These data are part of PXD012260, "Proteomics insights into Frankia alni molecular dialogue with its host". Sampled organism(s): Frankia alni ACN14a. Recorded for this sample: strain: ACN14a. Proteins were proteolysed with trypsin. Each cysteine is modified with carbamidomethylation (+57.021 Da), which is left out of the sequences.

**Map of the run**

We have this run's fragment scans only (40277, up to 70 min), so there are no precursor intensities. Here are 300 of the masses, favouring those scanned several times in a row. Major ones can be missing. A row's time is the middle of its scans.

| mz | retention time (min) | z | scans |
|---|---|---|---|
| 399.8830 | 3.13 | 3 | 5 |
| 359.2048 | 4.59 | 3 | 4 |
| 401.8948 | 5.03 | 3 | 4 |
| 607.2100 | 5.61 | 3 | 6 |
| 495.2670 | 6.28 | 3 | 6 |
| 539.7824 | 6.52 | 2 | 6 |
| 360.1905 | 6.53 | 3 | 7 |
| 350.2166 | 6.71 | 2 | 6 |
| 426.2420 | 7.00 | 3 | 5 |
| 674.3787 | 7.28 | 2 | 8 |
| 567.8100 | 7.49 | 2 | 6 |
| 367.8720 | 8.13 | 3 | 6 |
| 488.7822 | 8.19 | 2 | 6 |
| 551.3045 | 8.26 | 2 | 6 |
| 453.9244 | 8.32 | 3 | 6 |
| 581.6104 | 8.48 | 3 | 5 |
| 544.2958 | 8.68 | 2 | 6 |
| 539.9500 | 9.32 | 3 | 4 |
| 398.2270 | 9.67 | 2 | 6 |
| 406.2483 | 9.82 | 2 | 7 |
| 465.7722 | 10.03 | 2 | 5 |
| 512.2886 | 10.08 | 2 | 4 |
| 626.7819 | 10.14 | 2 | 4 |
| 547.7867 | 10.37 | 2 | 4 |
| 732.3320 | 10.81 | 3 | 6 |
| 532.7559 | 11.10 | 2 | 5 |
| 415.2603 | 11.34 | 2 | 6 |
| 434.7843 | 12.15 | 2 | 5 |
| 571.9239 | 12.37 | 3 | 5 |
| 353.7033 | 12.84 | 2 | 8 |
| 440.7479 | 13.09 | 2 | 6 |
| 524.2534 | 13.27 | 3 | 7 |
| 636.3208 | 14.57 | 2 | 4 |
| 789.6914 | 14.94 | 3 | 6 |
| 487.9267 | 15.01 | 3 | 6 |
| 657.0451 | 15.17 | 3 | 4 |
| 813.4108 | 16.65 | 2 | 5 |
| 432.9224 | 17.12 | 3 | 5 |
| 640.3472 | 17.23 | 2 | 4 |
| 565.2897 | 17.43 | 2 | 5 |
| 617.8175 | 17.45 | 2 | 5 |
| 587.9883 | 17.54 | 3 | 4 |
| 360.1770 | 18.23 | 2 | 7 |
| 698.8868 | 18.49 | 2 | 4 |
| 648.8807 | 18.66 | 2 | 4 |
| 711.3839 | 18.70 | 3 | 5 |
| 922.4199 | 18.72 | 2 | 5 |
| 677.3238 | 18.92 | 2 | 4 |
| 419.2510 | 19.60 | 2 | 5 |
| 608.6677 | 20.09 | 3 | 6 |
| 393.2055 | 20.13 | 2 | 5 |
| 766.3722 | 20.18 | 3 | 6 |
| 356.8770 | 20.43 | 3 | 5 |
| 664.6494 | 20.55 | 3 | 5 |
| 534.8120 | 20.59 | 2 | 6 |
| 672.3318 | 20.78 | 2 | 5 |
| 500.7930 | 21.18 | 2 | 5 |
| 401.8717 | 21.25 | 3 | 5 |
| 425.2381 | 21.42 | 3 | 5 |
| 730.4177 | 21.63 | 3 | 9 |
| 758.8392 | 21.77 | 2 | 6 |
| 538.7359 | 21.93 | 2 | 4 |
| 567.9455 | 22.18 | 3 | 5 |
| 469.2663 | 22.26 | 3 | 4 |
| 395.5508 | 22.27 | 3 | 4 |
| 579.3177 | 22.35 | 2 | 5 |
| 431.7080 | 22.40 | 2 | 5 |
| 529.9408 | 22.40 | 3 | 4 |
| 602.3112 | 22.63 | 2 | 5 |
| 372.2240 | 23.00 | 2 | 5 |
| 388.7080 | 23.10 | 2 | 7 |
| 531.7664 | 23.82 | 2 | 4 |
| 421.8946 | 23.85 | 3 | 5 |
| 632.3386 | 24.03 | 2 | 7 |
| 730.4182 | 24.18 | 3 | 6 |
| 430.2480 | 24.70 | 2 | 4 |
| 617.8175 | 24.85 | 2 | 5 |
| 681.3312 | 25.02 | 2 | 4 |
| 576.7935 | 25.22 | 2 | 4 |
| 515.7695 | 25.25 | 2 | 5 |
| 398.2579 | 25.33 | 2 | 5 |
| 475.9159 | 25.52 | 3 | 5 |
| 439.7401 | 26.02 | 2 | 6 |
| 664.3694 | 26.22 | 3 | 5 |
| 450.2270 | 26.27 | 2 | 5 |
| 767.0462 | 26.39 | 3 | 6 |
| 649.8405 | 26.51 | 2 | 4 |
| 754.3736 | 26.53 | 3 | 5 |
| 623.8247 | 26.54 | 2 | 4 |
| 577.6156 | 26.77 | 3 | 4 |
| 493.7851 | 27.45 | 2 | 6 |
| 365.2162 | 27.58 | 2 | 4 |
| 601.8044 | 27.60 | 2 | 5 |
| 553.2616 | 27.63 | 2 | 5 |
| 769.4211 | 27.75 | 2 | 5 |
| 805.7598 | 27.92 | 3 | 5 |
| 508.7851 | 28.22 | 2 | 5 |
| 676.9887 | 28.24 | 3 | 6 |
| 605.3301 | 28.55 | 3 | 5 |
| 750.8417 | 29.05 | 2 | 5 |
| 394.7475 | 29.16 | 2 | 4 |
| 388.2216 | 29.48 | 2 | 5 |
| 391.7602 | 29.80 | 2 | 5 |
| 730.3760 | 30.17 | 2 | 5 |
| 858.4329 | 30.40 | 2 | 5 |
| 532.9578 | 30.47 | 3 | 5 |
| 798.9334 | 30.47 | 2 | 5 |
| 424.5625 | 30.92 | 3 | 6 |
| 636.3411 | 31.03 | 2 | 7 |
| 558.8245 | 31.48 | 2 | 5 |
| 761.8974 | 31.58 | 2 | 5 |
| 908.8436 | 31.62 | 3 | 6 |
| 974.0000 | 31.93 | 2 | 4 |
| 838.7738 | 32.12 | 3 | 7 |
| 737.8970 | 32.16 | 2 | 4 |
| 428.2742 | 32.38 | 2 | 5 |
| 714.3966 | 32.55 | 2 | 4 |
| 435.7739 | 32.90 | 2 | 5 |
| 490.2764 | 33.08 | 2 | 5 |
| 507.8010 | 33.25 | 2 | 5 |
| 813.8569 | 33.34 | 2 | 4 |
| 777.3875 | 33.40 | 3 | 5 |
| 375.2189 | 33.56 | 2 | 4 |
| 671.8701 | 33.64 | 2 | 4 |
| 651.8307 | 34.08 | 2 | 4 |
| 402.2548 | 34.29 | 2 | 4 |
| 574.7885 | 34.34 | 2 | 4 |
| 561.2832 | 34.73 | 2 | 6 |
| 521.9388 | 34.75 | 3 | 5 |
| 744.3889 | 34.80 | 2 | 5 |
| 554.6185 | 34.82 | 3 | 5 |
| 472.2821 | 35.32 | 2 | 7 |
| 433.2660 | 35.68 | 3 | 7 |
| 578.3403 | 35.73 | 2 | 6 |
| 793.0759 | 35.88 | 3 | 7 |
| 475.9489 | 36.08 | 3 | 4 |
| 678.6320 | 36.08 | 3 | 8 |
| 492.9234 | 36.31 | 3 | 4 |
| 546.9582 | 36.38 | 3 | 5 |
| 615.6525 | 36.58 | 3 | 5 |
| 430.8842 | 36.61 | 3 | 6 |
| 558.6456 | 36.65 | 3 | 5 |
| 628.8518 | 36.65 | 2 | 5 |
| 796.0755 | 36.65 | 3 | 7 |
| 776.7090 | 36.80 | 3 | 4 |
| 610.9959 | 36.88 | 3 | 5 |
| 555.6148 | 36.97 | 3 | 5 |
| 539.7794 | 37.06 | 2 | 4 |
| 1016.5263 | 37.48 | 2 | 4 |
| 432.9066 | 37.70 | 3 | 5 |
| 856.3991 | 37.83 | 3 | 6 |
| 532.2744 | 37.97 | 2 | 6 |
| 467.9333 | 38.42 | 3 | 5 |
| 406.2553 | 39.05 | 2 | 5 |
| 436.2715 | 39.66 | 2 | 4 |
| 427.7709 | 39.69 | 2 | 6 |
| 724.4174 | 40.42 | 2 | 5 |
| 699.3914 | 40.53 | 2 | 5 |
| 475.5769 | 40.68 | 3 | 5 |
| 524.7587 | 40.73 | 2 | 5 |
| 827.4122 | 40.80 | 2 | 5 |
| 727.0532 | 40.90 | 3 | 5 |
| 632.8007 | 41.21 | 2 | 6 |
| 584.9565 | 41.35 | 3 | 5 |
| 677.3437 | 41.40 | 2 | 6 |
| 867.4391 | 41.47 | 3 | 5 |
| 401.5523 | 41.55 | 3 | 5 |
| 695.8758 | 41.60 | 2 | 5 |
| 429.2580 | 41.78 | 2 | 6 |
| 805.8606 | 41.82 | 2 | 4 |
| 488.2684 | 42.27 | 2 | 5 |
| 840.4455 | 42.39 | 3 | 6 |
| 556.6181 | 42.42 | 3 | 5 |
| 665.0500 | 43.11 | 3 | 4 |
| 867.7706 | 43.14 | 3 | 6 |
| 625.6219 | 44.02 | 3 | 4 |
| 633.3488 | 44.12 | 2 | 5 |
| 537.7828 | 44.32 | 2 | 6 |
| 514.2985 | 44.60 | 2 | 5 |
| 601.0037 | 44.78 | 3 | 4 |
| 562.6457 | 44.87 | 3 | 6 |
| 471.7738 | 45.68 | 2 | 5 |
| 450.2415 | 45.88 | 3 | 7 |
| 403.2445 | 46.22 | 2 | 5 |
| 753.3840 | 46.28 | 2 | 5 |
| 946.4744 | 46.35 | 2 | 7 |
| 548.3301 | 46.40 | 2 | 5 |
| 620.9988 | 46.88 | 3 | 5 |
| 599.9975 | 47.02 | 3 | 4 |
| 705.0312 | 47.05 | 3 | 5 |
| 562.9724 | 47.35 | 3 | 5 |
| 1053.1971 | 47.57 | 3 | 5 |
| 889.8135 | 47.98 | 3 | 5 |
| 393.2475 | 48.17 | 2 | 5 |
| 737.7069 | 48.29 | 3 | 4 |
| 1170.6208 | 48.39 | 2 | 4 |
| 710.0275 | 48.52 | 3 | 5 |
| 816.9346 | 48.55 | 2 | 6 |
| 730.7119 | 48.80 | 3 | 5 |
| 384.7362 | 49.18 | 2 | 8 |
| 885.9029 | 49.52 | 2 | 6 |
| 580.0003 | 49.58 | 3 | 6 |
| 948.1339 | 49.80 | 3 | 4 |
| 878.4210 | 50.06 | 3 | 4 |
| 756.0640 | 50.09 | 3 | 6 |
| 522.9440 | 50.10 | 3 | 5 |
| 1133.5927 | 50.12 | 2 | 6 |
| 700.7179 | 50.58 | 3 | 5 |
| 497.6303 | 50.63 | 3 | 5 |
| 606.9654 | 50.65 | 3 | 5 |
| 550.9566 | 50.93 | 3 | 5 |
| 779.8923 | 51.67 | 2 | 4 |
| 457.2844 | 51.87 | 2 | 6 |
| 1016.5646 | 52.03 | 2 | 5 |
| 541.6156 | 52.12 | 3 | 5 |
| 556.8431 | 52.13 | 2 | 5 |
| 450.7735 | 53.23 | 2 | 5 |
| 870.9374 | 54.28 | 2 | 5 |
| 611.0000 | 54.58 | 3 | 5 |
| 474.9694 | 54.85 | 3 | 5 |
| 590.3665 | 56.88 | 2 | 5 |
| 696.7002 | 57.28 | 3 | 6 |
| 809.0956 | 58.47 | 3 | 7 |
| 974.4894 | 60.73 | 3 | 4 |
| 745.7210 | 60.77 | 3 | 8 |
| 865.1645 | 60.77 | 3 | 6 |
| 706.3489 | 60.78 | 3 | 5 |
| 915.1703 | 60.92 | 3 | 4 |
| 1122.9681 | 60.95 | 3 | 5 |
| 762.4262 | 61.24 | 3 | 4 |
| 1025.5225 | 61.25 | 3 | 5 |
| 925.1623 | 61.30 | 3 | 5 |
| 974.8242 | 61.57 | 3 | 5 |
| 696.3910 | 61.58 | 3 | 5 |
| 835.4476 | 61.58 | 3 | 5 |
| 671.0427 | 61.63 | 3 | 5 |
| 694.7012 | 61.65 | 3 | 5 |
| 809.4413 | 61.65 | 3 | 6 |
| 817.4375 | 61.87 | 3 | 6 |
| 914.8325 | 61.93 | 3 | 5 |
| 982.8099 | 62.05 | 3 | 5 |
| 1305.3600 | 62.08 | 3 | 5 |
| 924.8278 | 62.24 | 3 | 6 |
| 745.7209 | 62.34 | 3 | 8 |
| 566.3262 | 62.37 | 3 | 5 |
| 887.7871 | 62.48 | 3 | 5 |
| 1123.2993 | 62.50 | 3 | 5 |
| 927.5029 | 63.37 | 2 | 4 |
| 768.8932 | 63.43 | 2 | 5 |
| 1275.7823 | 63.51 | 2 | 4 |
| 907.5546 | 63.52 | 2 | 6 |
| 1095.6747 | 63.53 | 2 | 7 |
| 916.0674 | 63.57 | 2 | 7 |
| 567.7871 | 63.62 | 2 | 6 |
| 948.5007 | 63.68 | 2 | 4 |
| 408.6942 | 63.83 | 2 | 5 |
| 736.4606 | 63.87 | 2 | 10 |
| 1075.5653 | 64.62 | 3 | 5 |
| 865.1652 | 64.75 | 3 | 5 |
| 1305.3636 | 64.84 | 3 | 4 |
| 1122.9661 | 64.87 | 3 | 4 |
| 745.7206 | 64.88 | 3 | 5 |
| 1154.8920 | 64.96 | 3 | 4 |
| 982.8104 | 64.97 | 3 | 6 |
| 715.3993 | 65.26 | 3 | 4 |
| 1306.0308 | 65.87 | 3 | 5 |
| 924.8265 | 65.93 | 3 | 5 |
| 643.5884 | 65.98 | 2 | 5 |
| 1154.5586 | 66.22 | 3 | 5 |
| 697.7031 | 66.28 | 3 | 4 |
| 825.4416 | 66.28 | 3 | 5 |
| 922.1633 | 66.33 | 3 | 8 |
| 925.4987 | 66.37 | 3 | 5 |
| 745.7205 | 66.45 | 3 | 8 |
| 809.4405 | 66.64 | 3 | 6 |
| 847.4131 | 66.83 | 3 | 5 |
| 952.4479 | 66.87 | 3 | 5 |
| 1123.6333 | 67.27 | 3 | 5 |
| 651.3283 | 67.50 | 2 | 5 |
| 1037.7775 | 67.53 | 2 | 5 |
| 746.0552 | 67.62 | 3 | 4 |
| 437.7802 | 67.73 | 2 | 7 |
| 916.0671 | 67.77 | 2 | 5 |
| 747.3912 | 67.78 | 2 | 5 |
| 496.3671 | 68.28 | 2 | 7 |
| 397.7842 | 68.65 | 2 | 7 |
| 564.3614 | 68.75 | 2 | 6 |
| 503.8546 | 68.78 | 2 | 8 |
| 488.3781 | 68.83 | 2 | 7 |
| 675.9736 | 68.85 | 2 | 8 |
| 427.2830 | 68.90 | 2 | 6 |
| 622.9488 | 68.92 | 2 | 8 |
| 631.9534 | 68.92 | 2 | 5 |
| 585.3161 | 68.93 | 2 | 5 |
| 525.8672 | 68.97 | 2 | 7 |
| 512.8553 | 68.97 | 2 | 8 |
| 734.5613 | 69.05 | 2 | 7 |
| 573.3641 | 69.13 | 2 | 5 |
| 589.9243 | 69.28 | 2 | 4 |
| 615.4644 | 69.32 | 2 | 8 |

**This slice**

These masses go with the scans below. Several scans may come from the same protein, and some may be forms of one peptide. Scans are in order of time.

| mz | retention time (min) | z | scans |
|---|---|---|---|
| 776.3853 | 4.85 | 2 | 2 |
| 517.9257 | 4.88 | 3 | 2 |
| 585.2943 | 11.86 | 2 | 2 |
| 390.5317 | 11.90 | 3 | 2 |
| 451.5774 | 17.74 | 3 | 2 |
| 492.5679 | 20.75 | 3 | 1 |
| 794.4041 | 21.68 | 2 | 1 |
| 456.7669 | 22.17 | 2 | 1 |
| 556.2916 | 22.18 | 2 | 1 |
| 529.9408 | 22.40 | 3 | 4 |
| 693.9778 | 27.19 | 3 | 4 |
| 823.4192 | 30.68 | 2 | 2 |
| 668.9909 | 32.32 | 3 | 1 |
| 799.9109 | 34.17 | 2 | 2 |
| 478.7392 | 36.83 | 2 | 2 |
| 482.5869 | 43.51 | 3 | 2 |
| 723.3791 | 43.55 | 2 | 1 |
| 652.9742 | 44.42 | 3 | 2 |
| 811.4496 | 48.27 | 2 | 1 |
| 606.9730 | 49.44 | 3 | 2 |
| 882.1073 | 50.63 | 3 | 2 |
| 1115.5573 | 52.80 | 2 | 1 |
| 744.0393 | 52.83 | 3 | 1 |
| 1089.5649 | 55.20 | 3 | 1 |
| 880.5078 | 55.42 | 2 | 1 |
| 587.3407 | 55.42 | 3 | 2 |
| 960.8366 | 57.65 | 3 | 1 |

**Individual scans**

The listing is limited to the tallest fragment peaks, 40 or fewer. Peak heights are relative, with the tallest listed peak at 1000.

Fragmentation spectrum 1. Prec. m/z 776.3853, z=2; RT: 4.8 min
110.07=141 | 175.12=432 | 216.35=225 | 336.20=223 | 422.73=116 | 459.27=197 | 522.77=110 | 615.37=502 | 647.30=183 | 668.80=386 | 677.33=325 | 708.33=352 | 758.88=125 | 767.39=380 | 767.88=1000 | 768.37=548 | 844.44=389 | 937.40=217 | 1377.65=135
Interpreted peaks: 110.07 (H immonium); 175.12 (y1); 336.20 (b3); 422.73 (y7^2+); 459.27 (y4); 615.37 (y5); 668.80 (y11-NH3^2+); 677.33 (y11^2+); 708.33 (b6); 767.39 (precursor-H2O^2+); 767.88 (precursor-NH3^2+); 844.44 (y7); 937.40 (b8); 1377.65 (b12)
Candidate peptides: {"VVHQEDNDRQGVR": 0.99}

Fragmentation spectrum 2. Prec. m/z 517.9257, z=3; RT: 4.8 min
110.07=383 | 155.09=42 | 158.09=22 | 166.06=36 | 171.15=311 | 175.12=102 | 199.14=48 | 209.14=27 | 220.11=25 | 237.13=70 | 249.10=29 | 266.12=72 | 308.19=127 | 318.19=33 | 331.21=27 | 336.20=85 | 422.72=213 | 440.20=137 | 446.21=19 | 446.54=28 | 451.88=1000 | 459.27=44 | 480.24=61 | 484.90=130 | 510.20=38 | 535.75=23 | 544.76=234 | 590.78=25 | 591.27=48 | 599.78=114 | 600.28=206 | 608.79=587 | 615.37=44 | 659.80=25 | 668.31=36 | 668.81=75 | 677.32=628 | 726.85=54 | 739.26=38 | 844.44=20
Same neutral mass as scan 1, at another charge and at about the same time. Recurring here: scan 1's b3, y1, y4, y5, y7, y7^2+ and y11^2+.
Interpreted peaks: 110.07 (H immonium); 158.09 (y1-NH3); 171.15 (a2); 175.12 (y1); 199.14 (b2); 209.14 (int. VH-CO); 237.13 (int. VH); 266.12 (int. HQ); 308.19 (y5^2+); 318.19 (b3-H2O); 331.21 (y3); 336.20 (b3); 422.72 (y7^2+); 451.88 (y11^3+); 459.27 (y4); 480.24 (y8^2+); 484.90 (y12^3+); 510.20 (int. HQED); 535.75 (y9-H2O^2+); 544.76 (y9^2+); 599.78 (y10-H2O^2+); 600.28 (y10-NH3^2+); 608.79 (y10^2+); 615.37 (y5); 668.31 (y11-H2O^2+); 668.81 (y11-NH3^2+); 677.32 (y11^2+); 726.85 (y12^2+); 844.44 (y7)
Candidate peptides: {"VVHQEDNDRQGVR": 0.99}

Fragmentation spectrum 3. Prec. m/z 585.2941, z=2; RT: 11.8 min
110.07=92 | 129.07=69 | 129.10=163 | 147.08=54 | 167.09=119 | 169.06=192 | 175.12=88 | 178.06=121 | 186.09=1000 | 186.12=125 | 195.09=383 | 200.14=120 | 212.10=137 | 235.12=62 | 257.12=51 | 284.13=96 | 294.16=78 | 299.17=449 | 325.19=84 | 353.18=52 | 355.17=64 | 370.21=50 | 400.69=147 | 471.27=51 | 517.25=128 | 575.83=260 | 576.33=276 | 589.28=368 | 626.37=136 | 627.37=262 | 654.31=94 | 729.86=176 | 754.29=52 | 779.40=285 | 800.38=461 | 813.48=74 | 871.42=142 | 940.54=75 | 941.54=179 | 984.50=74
Interpreted peaks: 110.07 (H immonium); 129.07 (y1-H2O); 147.08 (y1); 169.06 (b2-NH3); 186.09 (b2); 212.10 (int. PN); 235.12 (int. PH); 284.13 (y2); 299.17 (b3); 353.18 (b4-NH3); 355.17 (y3); 370.21 (b4); 400.69 (y7^2+); 517.25 (int. PNPHA); 589.28 (y5); 654.31 (int. PNPHAH); 800.38 (y7); 871.42 (y8); 984.50 (y9)
Candidate peptides: {"GQLAPNPHAHQ": 0.99}

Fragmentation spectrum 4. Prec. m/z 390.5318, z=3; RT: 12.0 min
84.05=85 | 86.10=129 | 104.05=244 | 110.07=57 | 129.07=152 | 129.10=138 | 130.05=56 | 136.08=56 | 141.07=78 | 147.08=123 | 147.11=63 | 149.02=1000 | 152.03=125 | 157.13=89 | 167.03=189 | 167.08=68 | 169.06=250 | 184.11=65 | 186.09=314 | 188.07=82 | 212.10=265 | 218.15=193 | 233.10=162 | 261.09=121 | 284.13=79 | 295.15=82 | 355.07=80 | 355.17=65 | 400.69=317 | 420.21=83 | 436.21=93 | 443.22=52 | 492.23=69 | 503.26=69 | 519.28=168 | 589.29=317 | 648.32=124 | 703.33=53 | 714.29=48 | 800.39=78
The same neutral mass as scan 3, in a different charge state and at about the same time. The peaks in common include that scan's b2, y1, y2, y3, y5, y7 and y7^2+.
Interpreted peaks: 84.05 (Q-NH3 immonium); 86.10 (L/I immonium); 110.07 (H immonium); 129.07 (y1-H2O); 130.05 (y1-NH3); 147.08 (y1); 169.06 (b2-NH3); 186.09 (b2); 284.13 (y2); 295.15 (y5^2+); 355.17 (y3); 400.69 (y7^2+); 436.21 (y8^2+); 443.22 (int. PHAH); 492.23 (y4); 503.26 (b10-H2O^2+); 589.29 (y5); 703.33 (y6); 800.39 (y7)
Candidate peptides: {"GQLAPNPHAHQ": 0.99}

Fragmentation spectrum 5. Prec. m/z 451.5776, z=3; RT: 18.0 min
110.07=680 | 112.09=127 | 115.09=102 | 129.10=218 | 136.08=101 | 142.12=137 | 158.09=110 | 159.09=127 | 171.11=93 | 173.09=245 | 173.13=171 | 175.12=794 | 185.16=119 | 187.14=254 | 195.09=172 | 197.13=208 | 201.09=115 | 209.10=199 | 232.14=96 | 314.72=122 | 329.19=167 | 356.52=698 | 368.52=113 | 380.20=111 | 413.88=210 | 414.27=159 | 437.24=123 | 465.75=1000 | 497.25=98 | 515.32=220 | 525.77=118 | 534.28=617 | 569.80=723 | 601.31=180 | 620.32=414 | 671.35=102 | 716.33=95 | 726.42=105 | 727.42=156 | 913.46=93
Interpreted peaks: 110.07 (H immonium); 112.09 (R-NH3 immonium); 158.09 (y1-NH3); 159.09 (W immonium); 173.09 (int. TA); 175.12 (y1); 187.14 (a2); 195.09 (int. HG); 197.13 (b2-H2O); 209.10 (int. AH); 232.14 (y2); 329.19 (y3); 356.52 (y9^3+); 380.20 (y10^3+); 413.88 (y11^3+); 437.24 (y7^2+); 465.75 (y8^2+); 525.77 (y9-NH3^2+); 534.28 (y9^2+); 569.80 (y10^2+); 620.32 (y11^2+); 913.46 (y8-NH3)
Candidate peptides: {"LTAHGWTTRPGR": 0.99}

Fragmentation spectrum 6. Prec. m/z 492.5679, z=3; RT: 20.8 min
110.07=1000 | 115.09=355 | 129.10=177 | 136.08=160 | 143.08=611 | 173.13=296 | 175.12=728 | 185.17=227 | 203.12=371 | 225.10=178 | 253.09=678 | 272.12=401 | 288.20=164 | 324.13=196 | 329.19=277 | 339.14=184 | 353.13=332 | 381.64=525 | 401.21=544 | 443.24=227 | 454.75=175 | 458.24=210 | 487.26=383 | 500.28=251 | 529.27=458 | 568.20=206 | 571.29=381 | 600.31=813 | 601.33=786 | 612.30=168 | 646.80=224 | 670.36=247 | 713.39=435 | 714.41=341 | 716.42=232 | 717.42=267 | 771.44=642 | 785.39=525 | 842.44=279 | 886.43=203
Interpreted peaks: 110.07 (H immonium); 175.12 (y1); 225.10 (a2); 253.09 (b2); 324.13 (b3); 353.13 (b6^2+); 381.64 (b7^2+); 401.21 (y3); 454.75 (y8^2+); 500.28 (y4); 568.20 (b5); 601.33 (y5); 612.30 (y11^2+); 714.41 (y6); 771.44 (y7)
Candidate peptides: {"DHADEHGLTVPER": 0.99}

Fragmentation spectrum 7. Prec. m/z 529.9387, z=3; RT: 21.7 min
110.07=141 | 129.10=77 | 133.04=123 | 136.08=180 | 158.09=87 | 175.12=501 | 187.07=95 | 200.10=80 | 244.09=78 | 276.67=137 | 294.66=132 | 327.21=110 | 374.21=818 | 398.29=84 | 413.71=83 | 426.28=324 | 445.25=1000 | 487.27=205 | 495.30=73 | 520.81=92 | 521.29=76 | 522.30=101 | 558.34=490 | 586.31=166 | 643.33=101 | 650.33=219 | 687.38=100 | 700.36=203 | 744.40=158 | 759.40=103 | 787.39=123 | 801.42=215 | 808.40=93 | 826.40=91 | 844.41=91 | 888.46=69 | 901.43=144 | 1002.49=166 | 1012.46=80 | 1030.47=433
Interpreted peaks: 133.04 (C(cam) immonium); 158.09 (y1-NH3); 175.12 (y1); 187.07 (int. GE); 200.10 (int. AGA); 244.09 (int. GGE); 327.21 (b3); 374.21 (y4); 398.29 (a4); 413.71 (b9-H2O^2+); 426.28 (b4); 445.25 (y5); 558.34 (y6); 586.31 (b5); 643.33 (b6); 687.38 (y7); 700.36 (b7); 744.40 (y8); 787.39 (b8); 801.42 (y9); 826.40 (b9-H2O); 844.41 (b9); 888.46 (y10); 901.43 (b10); 1002.49 (a11); 1012.46 (b11-H2O); 1030.47 (b11)
Candidate peptides: {"RVAVCGGSGGELAGAAR": 0.99}

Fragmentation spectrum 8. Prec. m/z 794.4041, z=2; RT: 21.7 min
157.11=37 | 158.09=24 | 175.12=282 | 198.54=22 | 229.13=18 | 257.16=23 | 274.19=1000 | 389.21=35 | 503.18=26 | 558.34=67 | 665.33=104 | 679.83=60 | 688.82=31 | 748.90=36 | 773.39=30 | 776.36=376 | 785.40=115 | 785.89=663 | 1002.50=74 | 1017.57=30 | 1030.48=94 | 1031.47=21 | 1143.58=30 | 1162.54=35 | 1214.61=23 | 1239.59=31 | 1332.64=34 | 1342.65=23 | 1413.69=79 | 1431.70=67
The same neutral mass as scan 7, in a different charge state and at about the same time. Shared peaks include that scan's b11, y1 and y6.
Interpreted peaks: 157.11 (y1-H2O); 158.09 (y1-NH3); 175.12 (y1); 229.13 (y2-NH3); 558.34 (y6); 785.40 (precursor-H2O^2+); 785.89 (precursor-NH3^2+); 1002.50 (y12); 1030.48 (b11); 1143.58 (b12); 1162.54 (y13); 1214.61 (b13); 1332.64 (y15); 1342.65 (b15); 1413.69 (b16); 1431.70 (y16)
Candidate peptides: {"RVAVCGGSGGELAGAAR": 0.99}

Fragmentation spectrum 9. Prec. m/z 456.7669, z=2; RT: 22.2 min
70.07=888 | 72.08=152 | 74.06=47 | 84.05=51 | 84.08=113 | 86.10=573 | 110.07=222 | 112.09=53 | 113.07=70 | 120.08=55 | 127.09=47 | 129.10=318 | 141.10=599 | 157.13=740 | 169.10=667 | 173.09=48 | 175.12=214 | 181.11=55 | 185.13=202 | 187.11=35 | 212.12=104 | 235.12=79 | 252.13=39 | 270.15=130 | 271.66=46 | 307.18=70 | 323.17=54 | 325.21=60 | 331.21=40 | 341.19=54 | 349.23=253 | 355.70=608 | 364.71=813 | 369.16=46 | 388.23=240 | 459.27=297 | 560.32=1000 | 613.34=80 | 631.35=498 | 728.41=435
Interpreted peaks: 70.07 (P immonium); 72.08 (V immonium); 74.06 (T immonium); 86.10 (L/I immonium); 112.09 (R-NH3 immonium); 141.10 (int. PA-CO); 157.13 (a2); 169.10 (int. PA); 173.09 (int. AT); 175.12 (y1); 185.13 (b2); 252.13 (int. PAT-H2O); 270.15 (int. PAT); 271.66 (y6-H2O^2+); 307.18 (y7-H2O^2+); 331.21 (y3); 355.70 (y8-H2O^2+); 364.71 (y8^2+); 388.23 (y4); 459.27 (y5); 560.32 (y6); 613.34 (y7-H2O); 631.35 (y7); 728.41 (y8)
Candidate peptides: {"ALPATAGGVR": 0.99}

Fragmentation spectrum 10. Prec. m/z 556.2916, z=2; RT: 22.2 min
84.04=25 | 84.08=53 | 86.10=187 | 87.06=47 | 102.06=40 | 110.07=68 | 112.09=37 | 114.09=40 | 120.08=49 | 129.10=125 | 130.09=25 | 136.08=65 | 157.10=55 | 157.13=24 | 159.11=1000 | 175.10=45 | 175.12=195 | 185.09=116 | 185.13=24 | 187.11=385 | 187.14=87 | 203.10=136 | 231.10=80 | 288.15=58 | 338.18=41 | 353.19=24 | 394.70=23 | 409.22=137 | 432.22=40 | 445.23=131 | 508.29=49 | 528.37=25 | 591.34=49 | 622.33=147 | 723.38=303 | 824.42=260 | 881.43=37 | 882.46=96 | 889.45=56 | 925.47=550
Interpreted peaks: 87.06 (N immonium); 112.09 (R-NH3 immonium); 136.08 (Y immonium); 159.11 (a2); 175.12 (y1); 185.09 (int. TT-H2O); 187.11 (b2); 203.10 (int. TT); 288.15 (b3); 338.18 (y2); 353.19 (y6-H2O^2+); 409.22 (y3); 508.29 (y4); 622.33 (y5); 723.38 (y6); 824.42 (y7); 925.47 (y8)
Candidate peptides: {"SVTTTNVAYR": 0.99}

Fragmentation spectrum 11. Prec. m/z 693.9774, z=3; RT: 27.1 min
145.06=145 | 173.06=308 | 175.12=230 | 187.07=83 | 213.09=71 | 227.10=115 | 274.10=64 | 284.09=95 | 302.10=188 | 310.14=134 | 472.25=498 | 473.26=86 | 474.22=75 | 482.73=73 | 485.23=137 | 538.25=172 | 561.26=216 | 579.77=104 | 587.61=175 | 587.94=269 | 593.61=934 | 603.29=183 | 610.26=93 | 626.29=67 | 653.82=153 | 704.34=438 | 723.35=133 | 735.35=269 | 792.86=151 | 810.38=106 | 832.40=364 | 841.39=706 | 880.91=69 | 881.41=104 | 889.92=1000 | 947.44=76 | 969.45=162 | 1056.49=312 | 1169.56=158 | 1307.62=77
Interpreted peaks: 145.06 (a2); 173.06 (b2); 175.12 (y1); 187.07 (int. GE); 213.09 (int. PD); 227.10 (int. EP); 274.10 (a3); 284.09 (b3-H2O); 302.10 (b3); 310.14 (int. PPD); 472.25 (y4); 485.23 (y8^2+); 593.61 (y15^3+); 603.29 (y5); 610.26 (int. PPDYH); 626.29 (int. PDYHL); 653.82 (y11^2+); 704.34 (y6); 723.35 (int. PPDYHL); 735.35 (y12^2+); 792.86 (y13^2+); 832.40 (y7); 841.39 (y14^2+); 880.91 (y15-H2O^2+); 881.41 (y15-H2O^2+ iso1); 889.92 (y15^2+); 969.45 (y8); 1056.49 (y9); 1169.56 (y10)
Candidate peptides: {"DGEPPDYHLSHQTMPAER": 0.99}

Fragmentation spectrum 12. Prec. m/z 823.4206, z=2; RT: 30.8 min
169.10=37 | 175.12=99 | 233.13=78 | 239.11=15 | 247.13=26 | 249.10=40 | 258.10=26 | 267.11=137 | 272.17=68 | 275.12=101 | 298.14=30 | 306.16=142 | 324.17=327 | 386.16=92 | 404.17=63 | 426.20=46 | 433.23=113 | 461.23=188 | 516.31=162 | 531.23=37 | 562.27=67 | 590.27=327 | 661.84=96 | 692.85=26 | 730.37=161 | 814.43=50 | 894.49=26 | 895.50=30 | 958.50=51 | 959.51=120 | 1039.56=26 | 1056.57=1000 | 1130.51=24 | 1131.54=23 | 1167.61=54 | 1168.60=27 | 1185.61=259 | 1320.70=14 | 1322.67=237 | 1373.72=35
Interpreted peaks: 169.10 (b2-H2O); 175.12 (y1); 239.11 (int. HE-CO); 247.13 (int. HH-CO); 249.10 (int. HE-H2O); 267.11 (int. HE); 275.12 (int. HH); 306.16 (b3-H2O); 324.17 (b3); 386.16 (int. HHE-H2O); 404.17 (int. HHE); 433.23 (a4); 461.23 (b4); 516.31 (y4); 562.27 (a5); 590.27 (b5); 661.84 (y12^2+); 730.37 (y13^2+); 959.51 (y9); 1056.57 (y10); 1130.51 (b11); 1168.60 (y11-NH3); 1185.61 (y11); 1322.67 (y12)
Candidate peptides: {"SVHHEPGSLADIVER": 0.99}

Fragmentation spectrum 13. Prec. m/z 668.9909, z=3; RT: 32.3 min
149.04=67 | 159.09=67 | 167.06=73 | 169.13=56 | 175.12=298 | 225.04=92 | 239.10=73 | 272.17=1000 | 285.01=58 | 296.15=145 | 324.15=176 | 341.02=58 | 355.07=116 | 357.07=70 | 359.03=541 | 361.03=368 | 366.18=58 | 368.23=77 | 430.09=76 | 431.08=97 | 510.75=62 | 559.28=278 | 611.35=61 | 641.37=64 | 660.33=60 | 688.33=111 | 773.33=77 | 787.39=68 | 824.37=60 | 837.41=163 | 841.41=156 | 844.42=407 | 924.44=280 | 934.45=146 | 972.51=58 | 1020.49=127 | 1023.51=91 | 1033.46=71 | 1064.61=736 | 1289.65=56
Interpreted peaks: 159.09 (W immonium); 175.12 (y1); 296.15 (a2); 324.15 (b2); 559.28 (y5); 688.33 (y6); 773.33 (b7); 787.39 (y7); 841.41 (y16^2+); 844.42 (y8); 934.45 (y17^2+); 972.51 (y9); 1033.46 (b9); 1289.65 (y12)
Candidate peptides: {"HWGTFSGPYKGVEPTGER": 0.99}

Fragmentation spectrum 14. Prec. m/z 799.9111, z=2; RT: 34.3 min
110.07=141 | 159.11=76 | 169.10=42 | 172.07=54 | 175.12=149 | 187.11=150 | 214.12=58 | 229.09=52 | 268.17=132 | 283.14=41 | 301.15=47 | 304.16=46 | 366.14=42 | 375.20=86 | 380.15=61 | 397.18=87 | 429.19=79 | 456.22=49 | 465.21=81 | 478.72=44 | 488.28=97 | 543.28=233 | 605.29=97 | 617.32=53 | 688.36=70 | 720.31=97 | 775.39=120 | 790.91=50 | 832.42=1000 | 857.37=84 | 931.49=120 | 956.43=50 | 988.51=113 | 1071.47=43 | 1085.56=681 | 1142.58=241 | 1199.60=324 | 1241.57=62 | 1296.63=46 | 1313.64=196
Interpreted peaks: 159.11 (a2); 169.10 (b2-H2O); 172.07 (int. NG); 175.12 (y1); 187.11 (b2); 214.12 (int. VN); 229.09 (int. NGG); 268.17 (b3-H2O); 283.14 (int. SVN-H2O); 301.15 (int. SVN); 304.16 (y2); 375.20 (y3); 488.28 (y4); 543.28 (y11^2+); 617.32 (y5); 688.36 (y6); 775.39 (y7); 790.91 (precursor-H2O^2+); 832.42 (y8); 931.49 (y9); 988.51 (y10); 1085.56 (y11); 1142.58 (y12); 1199.60 (y13); 1296.63 (y14-NH3); 1313.64 (y14)
Candidate peptides: {"VSVNGGPGVGSAELAER": 0.99}

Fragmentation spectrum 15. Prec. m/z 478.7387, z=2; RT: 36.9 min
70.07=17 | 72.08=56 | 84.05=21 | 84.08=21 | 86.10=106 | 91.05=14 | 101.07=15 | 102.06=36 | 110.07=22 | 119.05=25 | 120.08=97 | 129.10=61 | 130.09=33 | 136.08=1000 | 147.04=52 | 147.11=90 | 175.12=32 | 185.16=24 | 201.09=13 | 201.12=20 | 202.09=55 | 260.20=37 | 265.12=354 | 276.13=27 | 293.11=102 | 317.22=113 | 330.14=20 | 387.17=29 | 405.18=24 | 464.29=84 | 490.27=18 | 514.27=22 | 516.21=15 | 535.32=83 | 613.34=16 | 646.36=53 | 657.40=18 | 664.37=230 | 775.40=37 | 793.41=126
Interpreted peaks: 84.05 (E-H2O immonium); 84.08 (K-NH3 immonium); 86.10 (L/I immonium); 102.06 (E immonium); 120.08 (F immonium); 129.10 (y1-H2O); 130.09 (y1-NH3); 136.08 (Y immonium); 147.11 (y1); 201.09 (int. EA); 260.20 (y2); 265.12 (a2); 276.13 (int. AFG); 293.11 (b2); 317.22 (y3); 405.18 (int. EAFG); 464.29 (y4); 535.32 (y5); 646.36 (y6-H2O); 664.37 (y6); 775.40 (y7-H2O); 793.41 (y7)
Candidate peptides: {"YEEAFGLK": 0.99}

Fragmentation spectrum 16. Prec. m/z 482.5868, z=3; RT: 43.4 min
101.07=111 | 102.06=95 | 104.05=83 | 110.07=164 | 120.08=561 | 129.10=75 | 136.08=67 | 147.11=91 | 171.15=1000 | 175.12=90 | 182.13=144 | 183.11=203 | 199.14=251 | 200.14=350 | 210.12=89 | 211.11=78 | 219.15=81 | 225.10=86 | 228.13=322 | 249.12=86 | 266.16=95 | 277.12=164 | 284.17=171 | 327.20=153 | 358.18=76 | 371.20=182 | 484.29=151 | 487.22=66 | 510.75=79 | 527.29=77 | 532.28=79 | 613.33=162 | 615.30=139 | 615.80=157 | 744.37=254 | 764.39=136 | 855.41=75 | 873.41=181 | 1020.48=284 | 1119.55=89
Interpreted peaks: 101.07 (Q immonium); 102.06 (E immonium); 104.05 (M immonium); 110.07 (H immonium); 120.08 (F immonium); 129.10 (y1-H2O); 147.11 (y1); 171.15 (a2); 199.14 (b2); 200.14 (int. VQ-CO); 225.10 (int. SH); 228.13 (int. VQ); 249.12 (int. FE-CO); 266.16 (y2-H2O); 277.12 (int. FE); 284.17 (y2); 327.20 (b3); 371.20 (y3); 484.29 (y4); 510.75 (y8^2+); 613.33 (y5); 615.30 (y10-H2O^2+); 615.80 (y10-NH3^2+); 744.37 (y6); 855.41 (y7-H2O); 873.41 (y7); 1020.48 (y8); 1119.55 (y9)
Candidate peptides: {"VVQVFEMELSHK": 0.99}

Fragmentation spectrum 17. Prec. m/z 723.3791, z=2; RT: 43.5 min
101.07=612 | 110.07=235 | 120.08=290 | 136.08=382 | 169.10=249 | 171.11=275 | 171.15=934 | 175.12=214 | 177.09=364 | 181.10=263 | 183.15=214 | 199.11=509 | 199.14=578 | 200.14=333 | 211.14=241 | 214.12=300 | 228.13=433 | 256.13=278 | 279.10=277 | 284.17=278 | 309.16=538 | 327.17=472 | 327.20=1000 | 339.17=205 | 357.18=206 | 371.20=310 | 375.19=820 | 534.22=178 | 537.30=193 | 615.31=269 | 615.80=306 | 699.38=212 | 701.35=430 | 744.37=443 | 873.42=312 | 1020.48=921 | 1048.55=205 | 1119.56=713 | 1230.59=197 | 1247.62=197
The same neutral mass as scan 16, in a different charge state and at about the same time. Shared peaks include scan 16's b2, b3, y2, y3, y6, y7 and y8.
Interpreted peaks: 101.07 (Q immonium); 110.07 (H immonium); 120.08 (F immonium); 171.15 (a2); 199.14 (b2); 200.14 (int. VQ-CO); 228.13 (int. VQ); 284.17 (y2); 327.20 (b3); 371.20 (y3); 615.31 (y10-H2O^2+); 615.80 (y10-NH3^2+); 744.37 (y6); 873.42 (y7); 1020.48 (y8); 1230.59 (y10-NH3); 1247.62 (y10)
Candidate peptides: {"VVQVFEMELSHK": 0.99}

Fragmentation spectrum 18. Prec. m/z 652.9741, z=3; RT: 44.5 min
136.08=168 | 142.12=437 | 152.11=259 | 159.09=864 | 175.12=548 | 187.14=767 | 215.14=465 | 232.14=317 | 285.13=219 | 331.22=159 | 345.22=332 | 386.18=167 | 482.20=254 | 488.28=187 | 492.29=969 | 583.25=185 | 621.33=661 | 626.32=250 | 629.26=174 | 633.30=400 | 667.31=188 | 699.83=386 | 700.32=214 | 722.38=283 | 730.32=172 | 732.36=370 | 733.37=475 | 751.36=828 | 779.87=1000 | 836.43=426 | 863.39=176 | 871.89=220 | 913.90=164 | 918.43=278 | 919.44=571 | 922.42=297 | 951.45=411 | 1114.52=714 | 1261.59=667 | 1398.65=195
Interpreted peaks: 136.08 (Y immonium); 175.12 (y1); 187.14 (a2); 215.14 (b2); 232.14 (y2); 285.13 (int. HF); 345.22 (y3); 482.20 (int. DTQH); 492.29 (y4); 621.33 (y5); 699.83 (y11^2+); 722.38 (y6); 836.43 (y7); 863.39 (b14^2+); 871.89 (y14^2+); 913.90 (y15-NH3^2+); 922.42 (y15^2+); 951.45 (y8); 1114.52 (y9); 1261.59 (y10); 1398.65 (y11)
Candidate peptides: {"LTDTQHFYDNTEFLGR": 0.99}

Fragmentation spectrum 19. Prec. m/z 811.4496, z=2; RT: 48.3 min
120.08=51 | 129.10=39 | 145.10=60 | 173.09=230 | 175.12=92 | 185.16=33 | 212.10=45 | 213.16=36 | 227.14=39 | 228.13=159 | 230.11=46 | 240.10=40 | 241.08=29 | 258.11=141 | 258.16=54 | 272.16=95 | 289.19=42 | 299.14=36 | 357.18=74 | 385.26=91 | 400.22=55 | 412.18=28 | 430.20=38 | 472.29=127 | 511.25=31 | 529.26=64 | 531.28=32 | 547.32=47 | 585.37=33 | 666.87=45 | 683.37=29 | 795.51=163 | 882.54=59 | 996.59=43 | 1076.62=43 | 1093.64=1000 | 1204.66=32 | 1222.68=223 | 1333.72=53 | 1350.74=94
Interpreted peaks: 145.10 (a2); 173.09 (b2); 175.12 (y1); 212.10 (int. PN); 228.13 (int. VQ); 230.11 (int. QE-CO); 240.10 (int. QE-H2O); 258.11 (int. QE); 272.16 (b3); 299.14 (int. PNS); 357.18 (int. VQE); 385.26 (y3); 400.22 (b4); 472.29 (y4); 511.25 (b5-H2O); 529.26 (b5); 547.32 (y10^2+); 585.37 (y5); 666.87 (y12-H2O^2+); 795.51 (y7); 882.54 (y8); 996.59 (y9); 1076.62 (y10-NH3); 1093.64 (y10); 1222.68 (y11); 1333.72 (y12-NH3); 1350.74 (y12)
Candidate peptides: {"TAVQEPNSPLLSPLR": 0.99}

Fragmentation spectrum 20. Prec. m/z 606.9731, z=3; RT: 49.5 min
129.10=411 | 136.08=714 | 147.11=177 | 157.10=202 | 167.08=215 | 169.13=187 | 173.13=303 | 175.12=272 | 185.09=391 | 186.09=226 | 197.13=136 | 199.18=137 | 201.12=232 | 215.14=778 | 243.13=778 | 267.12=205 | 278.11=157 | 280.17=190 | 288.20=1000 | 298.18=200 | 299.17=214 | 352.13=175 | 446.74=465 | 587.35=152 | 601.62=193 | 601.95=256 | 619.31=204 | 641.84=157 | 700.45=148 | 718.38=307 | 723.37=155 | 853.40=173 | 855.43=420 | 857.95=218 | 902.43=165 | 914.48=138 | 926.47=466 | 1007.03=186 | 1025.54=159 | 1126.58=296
Interpreted peaks: 129.10 (int. GV-CO); 136.08 (Y immonium); 157.10 (int. GV); 173.13 (int. VT-CO); 175.12 (y1); 201.12 (int. VT); 215.14 (a2); 243.13 (b2); 288.20 (y2); 352.13 (int. MYG); 619.31 (y5); 641.84 (y12^2+); 718.38 (y6); 723.37 (y13^2+); 855.43 (y7); 926.47 (y8); 1025.54 (y9); 1126.58 (y10)
Candidate peptides: {"IEMYGVTVAHVTDDLR": 0.99}

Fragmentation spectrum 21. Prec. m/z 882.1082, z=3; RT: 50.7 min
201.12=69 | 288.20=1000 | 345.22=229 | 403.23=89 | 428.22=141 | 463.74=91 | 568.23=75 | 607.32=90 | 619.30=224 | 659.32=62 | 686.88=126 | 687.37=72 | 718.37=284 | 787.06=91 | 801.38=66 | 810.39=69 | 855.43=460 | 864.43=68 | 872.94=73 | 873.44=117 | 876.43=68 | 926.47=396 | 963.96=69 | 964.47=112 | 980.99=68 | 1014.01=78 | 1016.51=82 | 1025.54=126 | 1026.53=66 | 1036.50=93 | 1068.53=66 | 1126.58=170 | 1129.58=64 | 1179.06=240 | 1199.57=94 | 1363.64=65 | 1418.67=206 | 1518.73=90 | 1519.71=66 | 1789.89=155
Relative to scan 20, the neutral mass is about 825.41 Da heavier. Recurring here: scan 20's y2, y5, y6, y7, y8, y9 and y10. Shifted by that mass: scan 20's b2 to 1068.53 (b10 here).
Interpreted peaks: 201.12 (int. VT); 288.20 (y2); 403.23 (y3); 428.22 (y7^2+); 463.74 (y8^2+); 619.30 (y5); 718.37 (y6); 787.06 (y21^3+); 801.38 (b15-H2O^2+); 810.39 (b15^2+); 855.43 (y7); 876.43 (precursor-NH3^3+); 926.47 (y8); 963.96 (b18^2+); 1025.54 (y9); 1068.53 (b10); 1126.58 (y10); 1179.06 (b22^2+); 1199.57 (b11); 1518.73 (b14); 1789.89 (b17)
Candidate peptides: {"GVEPTGERIEMYGVTVAHVTDDLR": 0.90}

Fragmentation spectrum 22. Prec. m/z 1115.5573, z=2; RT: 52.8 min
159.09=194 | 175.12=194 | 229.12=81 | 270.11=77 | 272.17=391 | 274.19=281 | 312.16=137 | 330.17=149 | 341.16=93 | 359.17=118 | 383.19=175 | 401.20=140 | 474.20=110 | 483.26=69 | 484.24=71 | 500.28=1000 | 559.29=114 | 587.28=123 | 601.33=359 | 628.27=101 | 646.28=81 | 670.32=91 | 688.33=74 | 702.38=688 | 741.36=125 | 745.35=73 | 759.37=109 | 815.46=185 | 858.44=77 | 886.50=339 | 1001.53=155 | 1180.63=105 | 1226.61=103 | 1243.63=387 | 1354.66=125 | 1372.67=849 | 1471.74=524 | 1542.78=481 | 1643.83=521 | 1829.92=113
Interpreted peaks: 159.09 (W immonium); 175.12 (y1); 229.12 (b2); 274.19 (y2); 312.16 (b3-H2O); 330.17 (b3); 341.16 (int. TAW-H2O); 359.17 (int. TAW); 383.19 (b4-H2O); 401.20 (b4); 474.20 (int. DTAW); 483.26 (y4-NH3); 500.28 (y4); 559.29 (a5); 587.28 (b5); 601.33 (y5); 670.32 (b6-H2O); 688.33 (b6); 702.38 (y6); 741.36 (b7-H2O); 759.37 (b7); 815.46 (y7); 858.44 (b8); 886.50 (y8); 1001.53 (y9); 1226.61 (y11-NH3); 1243.63 (y11); 1354.66 (y12-H2O); 1372.67 (y12); 1471.74 (y13); 1542.78 (y14); 1643.83 (y15); 1829.92 (y16)
Candidate peptides: {"IDTAWTAVEQNDAITTPEVR": 0.99}

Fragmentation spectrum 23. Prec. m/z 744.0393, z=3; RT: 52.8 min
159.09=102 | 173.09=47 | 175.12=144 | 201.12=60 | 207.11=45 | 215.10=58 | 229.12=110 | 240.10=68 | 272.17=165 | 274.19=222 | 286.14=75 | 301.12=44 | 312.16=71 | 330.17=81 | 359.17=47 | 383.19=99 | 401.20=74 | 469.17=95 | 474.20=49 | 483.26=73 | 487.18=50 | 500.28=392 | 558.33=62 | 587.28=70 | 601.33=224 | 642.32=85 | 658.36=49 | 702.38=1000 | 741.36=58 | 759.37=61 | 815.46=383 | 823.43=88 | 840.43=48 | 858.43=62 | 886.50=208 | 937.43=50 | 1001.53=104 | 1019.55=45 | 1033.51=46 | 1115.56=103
The same neutral mass as scan 22, in a different charge state and at about the same time. The peaks in common include scan 22's y1, y2, y4, y5, y6, y7, y8 and y9.
Interpreted peaks: 159.09 (W immonium); 173.09 (int. TA); 175.12 (y1); 201.12 (a2); 229.12 (b2); 274.19 (y2); 301.12 (int. NDA); 312.16 (b3-H2O); 330.17 (b3); 359.17 (int. TAW); 383.19 (b4-H2O); 401.20 (b4); 474.20 (int. DTAW); 483.26 (y4-NH3); 487.18 (int. EQND); 500.28 (y4); 587.28 (b5); 601.33 (y5); 702.38 (y6); 741.36 (b7-H2O); 759.37 (b7); 815.46 (y7); 840.43 (b8-H2O); 858.43 (b8); 886.50 (y8); 1001.53 (y9); 1115.56 (y10)
Candidate peptides: {"IDTAWTAVEQNDAITTPEVR": 0.99}

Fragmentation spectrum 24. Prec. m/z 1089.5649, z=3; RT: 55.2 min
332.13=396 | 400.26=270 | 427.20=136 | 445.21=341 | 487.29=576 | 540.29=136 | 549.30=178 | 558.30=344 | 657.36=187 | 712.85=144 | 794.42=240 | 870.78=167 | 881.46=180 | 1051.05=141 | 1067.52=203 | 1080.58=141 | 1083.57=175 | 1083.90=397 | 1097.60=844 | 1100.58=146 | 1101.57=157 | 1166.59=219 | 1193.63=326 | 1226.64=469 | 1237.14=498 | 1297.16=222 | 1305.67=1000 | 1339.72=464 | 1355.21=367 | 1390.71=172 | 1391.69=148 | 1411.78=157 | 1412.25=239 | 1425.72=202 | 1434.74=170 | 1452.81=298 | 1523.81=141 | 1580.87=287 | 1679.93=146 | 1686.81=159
Interpreted peaks: 332.13 (b3); 400.26 (y4); 427.20 (b4-H2O); 445.21 (b4); 487.29 (y5); 540.29 (b5-H2O); 549.30 (y10^2+); 558.30 (b5); 657.36 (b6); 712.85 (b14^2+); 794.42 (b7); 881.46 (b8); 1051.05 (y19^2+); 1067.52 (b10); 1080.58 (y10-NH3); 1083.57 (precursor-H2O^3+); 1083.90 (precursor-H2O^3+ iso1); 1097.60 (y10); 1100.58 (y20^2+); 1166.59 (b11); 1193.63 (y22^2+); 1226.64 (y11); 1237.14 (y23^2+); 1297.16 (y24-NH3^2+); 1305.67 (y24^2+); 1339.72 (y12); 1355.21 (y25^2+); 1390.71 (b25^2+); 1452.81 (y13); 1580.87 (y14); 1679.93 (y15); 1686.81 (b16)
Candidate peptides: {"EAMLLVHSGEVGNSYVQLLEPLREDSPVGK": 0.99}

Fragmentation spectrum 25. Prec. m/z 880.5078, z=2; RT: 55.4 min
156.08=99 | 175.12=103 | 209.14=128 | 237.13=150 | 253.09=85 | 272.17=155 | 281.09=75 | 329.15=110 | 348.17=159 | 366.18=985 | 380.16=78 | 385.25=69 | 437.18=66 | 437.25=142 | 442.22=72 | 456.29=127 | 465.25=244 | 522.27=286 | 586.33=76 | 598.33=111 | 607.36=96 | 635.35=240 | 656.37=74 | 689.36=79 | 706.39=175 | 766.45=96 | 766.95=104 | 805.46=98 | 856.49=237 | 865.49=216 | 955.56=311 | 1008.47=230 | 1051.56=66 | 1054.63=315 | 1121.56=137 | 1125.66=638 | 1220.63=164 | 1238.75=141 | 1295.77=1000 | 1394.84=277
Interpreted peaks: 175.12 (y1); 209.14 (int. HV-CO); 237.13 (int. HV); 253.09 (int. DH); 272.17 (y2); 348.17 (b3-H2O); 366.18 (b3); 437.25 (a4); 456.29 (y4); 465.25 (b4); 522.27 (b5); 607.36 (a6); 635.35 (b6); 656.37 (y6); 706.39 (b7); 766.45 (y15^2+); 766.95 (y15^2+ iso1); 805.46 (b8); 856.49 (y8); 955.56 (y9); 1054.63 (y10); 1125.66 (y11); 1238.75 (y12); 1295.77 (y13); 1394.84 (y14)
Candidate peptides: {"IDHVGIAVVSLAEAIPR": 0.99}

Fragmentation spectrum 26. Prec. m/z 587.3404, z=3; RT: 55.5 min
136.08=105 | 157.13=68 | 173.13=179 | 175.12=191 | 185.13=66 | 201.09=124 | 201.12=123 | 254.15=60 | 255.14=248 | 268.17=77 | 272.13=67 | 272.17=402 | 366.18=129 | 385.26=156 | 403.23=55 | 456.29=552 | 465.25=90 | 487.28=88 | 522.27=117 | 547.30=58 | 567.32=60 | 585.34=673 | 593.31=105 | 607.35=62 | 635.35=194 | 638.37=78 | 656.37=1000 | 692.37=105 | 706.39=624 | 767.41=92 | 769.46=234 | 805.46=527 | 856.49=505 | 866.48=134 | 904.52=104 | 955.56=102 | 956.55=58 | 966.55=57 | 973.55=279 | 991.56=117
The same neutral mass as scan 25, at another charge and at about the same time. The peaks in common include that scan's b7, b8, y1, y2, y4, y6, y8 and y9.
Interpreted peaks: 157.13 (int. IA-CO); 175.12 (y1); 185.13 (int. IA); 201.09 (int. AE); 201.12 (a2); 255.14 (y2-NH3); 272.17 (y2); 366.18 (b3); 385.26 (y3); 403.23 (b8^2+); 456.29 (y4); 465.25 (b4); 487.28 (b10-H2O^2+); 522.27 (b5); 567.32 (y5-H2O); 585.34 (y5); 635.35 (b6); 638.37 (y6-H2O); 656.37 (y6); 706.39 (b7); 769.46 (y7); 805.46 (b8); 856.49 (y8); 904.52 (b9); 955.56 (y9); 973.55 (b10-H2O); 991.56 (b10)
Candidate peptides: {"IDHVGIAVVSLAEAIPR": 0.99}

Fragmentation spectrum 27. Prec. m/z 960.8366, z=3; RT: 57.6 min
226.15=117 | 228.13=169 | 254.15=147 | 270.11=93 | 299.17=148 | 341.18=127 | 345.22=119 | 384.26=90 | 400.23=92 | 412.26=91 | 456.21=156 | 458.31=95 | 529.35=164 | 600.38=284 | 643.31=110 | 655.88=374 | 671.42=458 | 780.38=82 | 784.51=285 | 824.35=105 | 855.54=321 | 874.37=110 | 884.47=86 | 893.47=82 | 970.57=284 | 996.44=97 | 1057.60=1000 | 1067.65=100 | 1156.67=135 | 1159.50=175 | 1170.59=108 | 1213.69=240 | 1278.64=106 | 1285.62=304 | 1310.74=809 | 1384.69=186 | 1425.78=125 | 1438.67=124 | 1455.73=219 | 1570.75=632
Interpreted peaks: 228.13 (b3); 254.15 (int. PGV); 270.11 (int. DPG); 299.17 (b4); 341.18 (int. PGVS); 345.22 (y3); 384.26 (a5); 412.26 (b5); 456.21 (int. PGVSD); 458.31 (y4); 529.35 (y5); 600.38 (y6); 643.31 (b13^2+); 655.88 (y14^2+); 671.42 (y7); 784.51 (y8); 855.54 (y9); 884.47 (b9); 970.57 (y10); 1057.60 (y11); 1156.67 (y12); 1170.59 (b12); 1213.69 (y13); 1285.62 (b13); 1310.74 (y14); 1384.69 (b14); 1425.78 (y15); 1455.73 (b15); 1570.75 (b16)
Candidate peptides: {"AGVALYTAHTNADVADPGVSDALAAALGLR": 0.99}

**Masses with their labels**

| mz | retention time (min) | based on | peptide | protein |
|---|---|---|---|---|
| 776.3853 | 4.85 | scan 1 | VVHQEDNDRQGVR | VOC domain-containing protein (Q0RHV6) |
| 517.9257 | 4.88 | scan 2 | VVHQEDNDRQGVR | VOC domain-containing protein (Q0RHV6) |
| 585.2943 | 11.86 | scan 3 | GQLAPNPHAHQ | SnoaL-like polyketide cyclase (Q0RGH1) |
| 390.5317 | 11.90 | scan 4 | GQLAPNPHAHQ | SnoaL-like polyketide cyclase (Q0RGH1) |
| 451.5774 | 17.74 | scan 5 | LTAHGWTTRPGR | Phenylacetic acid degradation-related protein (Q0RQT1) |
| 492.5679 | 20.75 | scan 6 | DHADEHGLTVPER | Lsr2 protein (Q0RMX1) |
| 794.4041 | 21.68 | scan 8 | RVAVCGGSGGELAGAAR | GTP cyclohydrolase 1 type 2 homolog (Q0RNL8) |
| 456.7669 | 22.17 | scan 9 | ALPATAGGVR | GTP cyclohydrolase 1 type 2 homolog (Q0RNL8) |
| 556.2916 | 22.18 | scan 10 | SVTTTNVAYR | Nucleotide-binding protein (Q0RTQ2) |
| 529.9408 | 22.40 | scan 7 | RVAVCGGSGGELAGAAR | GTP cyclohydrolase 1 type 2 homolog (Q0RNL8) |
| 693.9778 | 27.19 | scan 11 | DGEPPDYHLSHQTMPAER | SnoaL-like polyketide cyclase (Q0RGH1) |
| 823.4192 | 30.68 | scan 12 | SVHHEPGSLADIVER | SnoaL-like polyketide cyclase (Q0RGH1) |
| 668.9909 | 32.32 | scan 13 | HWGTFSGPYKGVEPTGER | SnoaL-like polyketide cyclase (Q0RGH1) |
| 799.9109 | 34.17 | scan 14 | VSVNGGPGVGSAELAER | SnoaL-like polyketide cyclase (Q0RGH1) |
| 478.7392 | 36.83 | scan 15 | YEEAFGLK | VOC domain-containing protein (Q0RHV6) |
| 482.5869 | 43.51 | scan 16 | VVQVFEMELSHK | SnoaL-like polyketide cyclase (Q0RGH1) |
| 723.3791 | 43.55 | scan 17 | VVQVFEMELSHK | SnoaL-like polyketide cyclase (Q0RGH1) |
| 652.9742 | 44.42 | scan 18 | LTDTQHFYDNTEFLGR | SnoaL-like polyketide cyclase (Q0RGH1) |
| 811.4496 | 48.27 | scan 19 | TAVQEPNSPLLSPLR | Nucleotide-binding protein (Q0RTQ2) |
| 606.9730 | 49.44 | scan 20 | IEMYGVTVAHVTDDLR | SnoaL-like polyketide cyclase (Q0RGH1) |
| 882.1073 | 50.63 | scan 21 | GVEPTGERIEMYGVTVAHVTDDLR | SnoaL-like polyketide cyclase (Q0RGH1) |
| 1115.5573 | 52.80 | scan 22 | IDTAWTAVEQNDAITTPEVR | Lsr2 protein (Q0RMX1) |
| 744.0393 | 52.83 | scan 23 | IDTAWTAVEQNDAITTPEVR | Lsr2 protein (Q0RMX1) |
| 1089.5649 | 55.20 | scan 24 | EAMLLVHSGEVGNSYVQLLEPLREDSPVGK | VOC domain-containing protein (Q0RHV6) |
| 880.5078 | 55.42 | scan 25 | IDHVGIAVVSLAEAIPR | VOC domain-containing protein (Q0RHV6) |
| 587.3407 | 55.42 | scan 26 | IDHVGIAVVSLAEAIPR | VOC domain-containing protein (Q0RHV6) |
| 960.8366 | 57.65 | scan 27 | AGVALYTAHTNADVADPGVSDALAAALGLR | GTP cyclohydrolase 1 type 2 homolog (Q0RNL8) |

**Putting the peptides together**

- Scans 1, 2, 15, 24, 25 and 26: 4 peptides of VOC domain-containing protein (FRAAL4275, Q0RHV6). These scans cover residues 5-72 of its 141 residues.
- Scans 3, 4, 11, 12, 13, 14, 16, 17, 18, 20 and 21: 9 peptides of SnoaL-like polyketide cyclase (FRAAL4775, Q0RGH1). These scans cover residues 5-49, 65-81, 136-185 and 189-199 of its 199 residues.
- Scans 6, 22 and 23: 2 peptides of Lsr2 protein (FRAAL2476, Q0RMX1). These scans cover residues 63-82 and 113-125 of its 171 residues.
- Scans 7, 8, 9 and 27: 3 peptides of GTP cyclohydrolase 1 type 2 homolog (FRAAL2219, Q0RNL8). These scans cover residues 96-125, 195-204 and 215-231 of its 309 residues.
- Scans 10 and 19: 2 peptides of Nucleotide-binding protein (FRAAL0370, Q0RTQ2). These scans cover residues 15-24 and 211-225 of its 305 residues.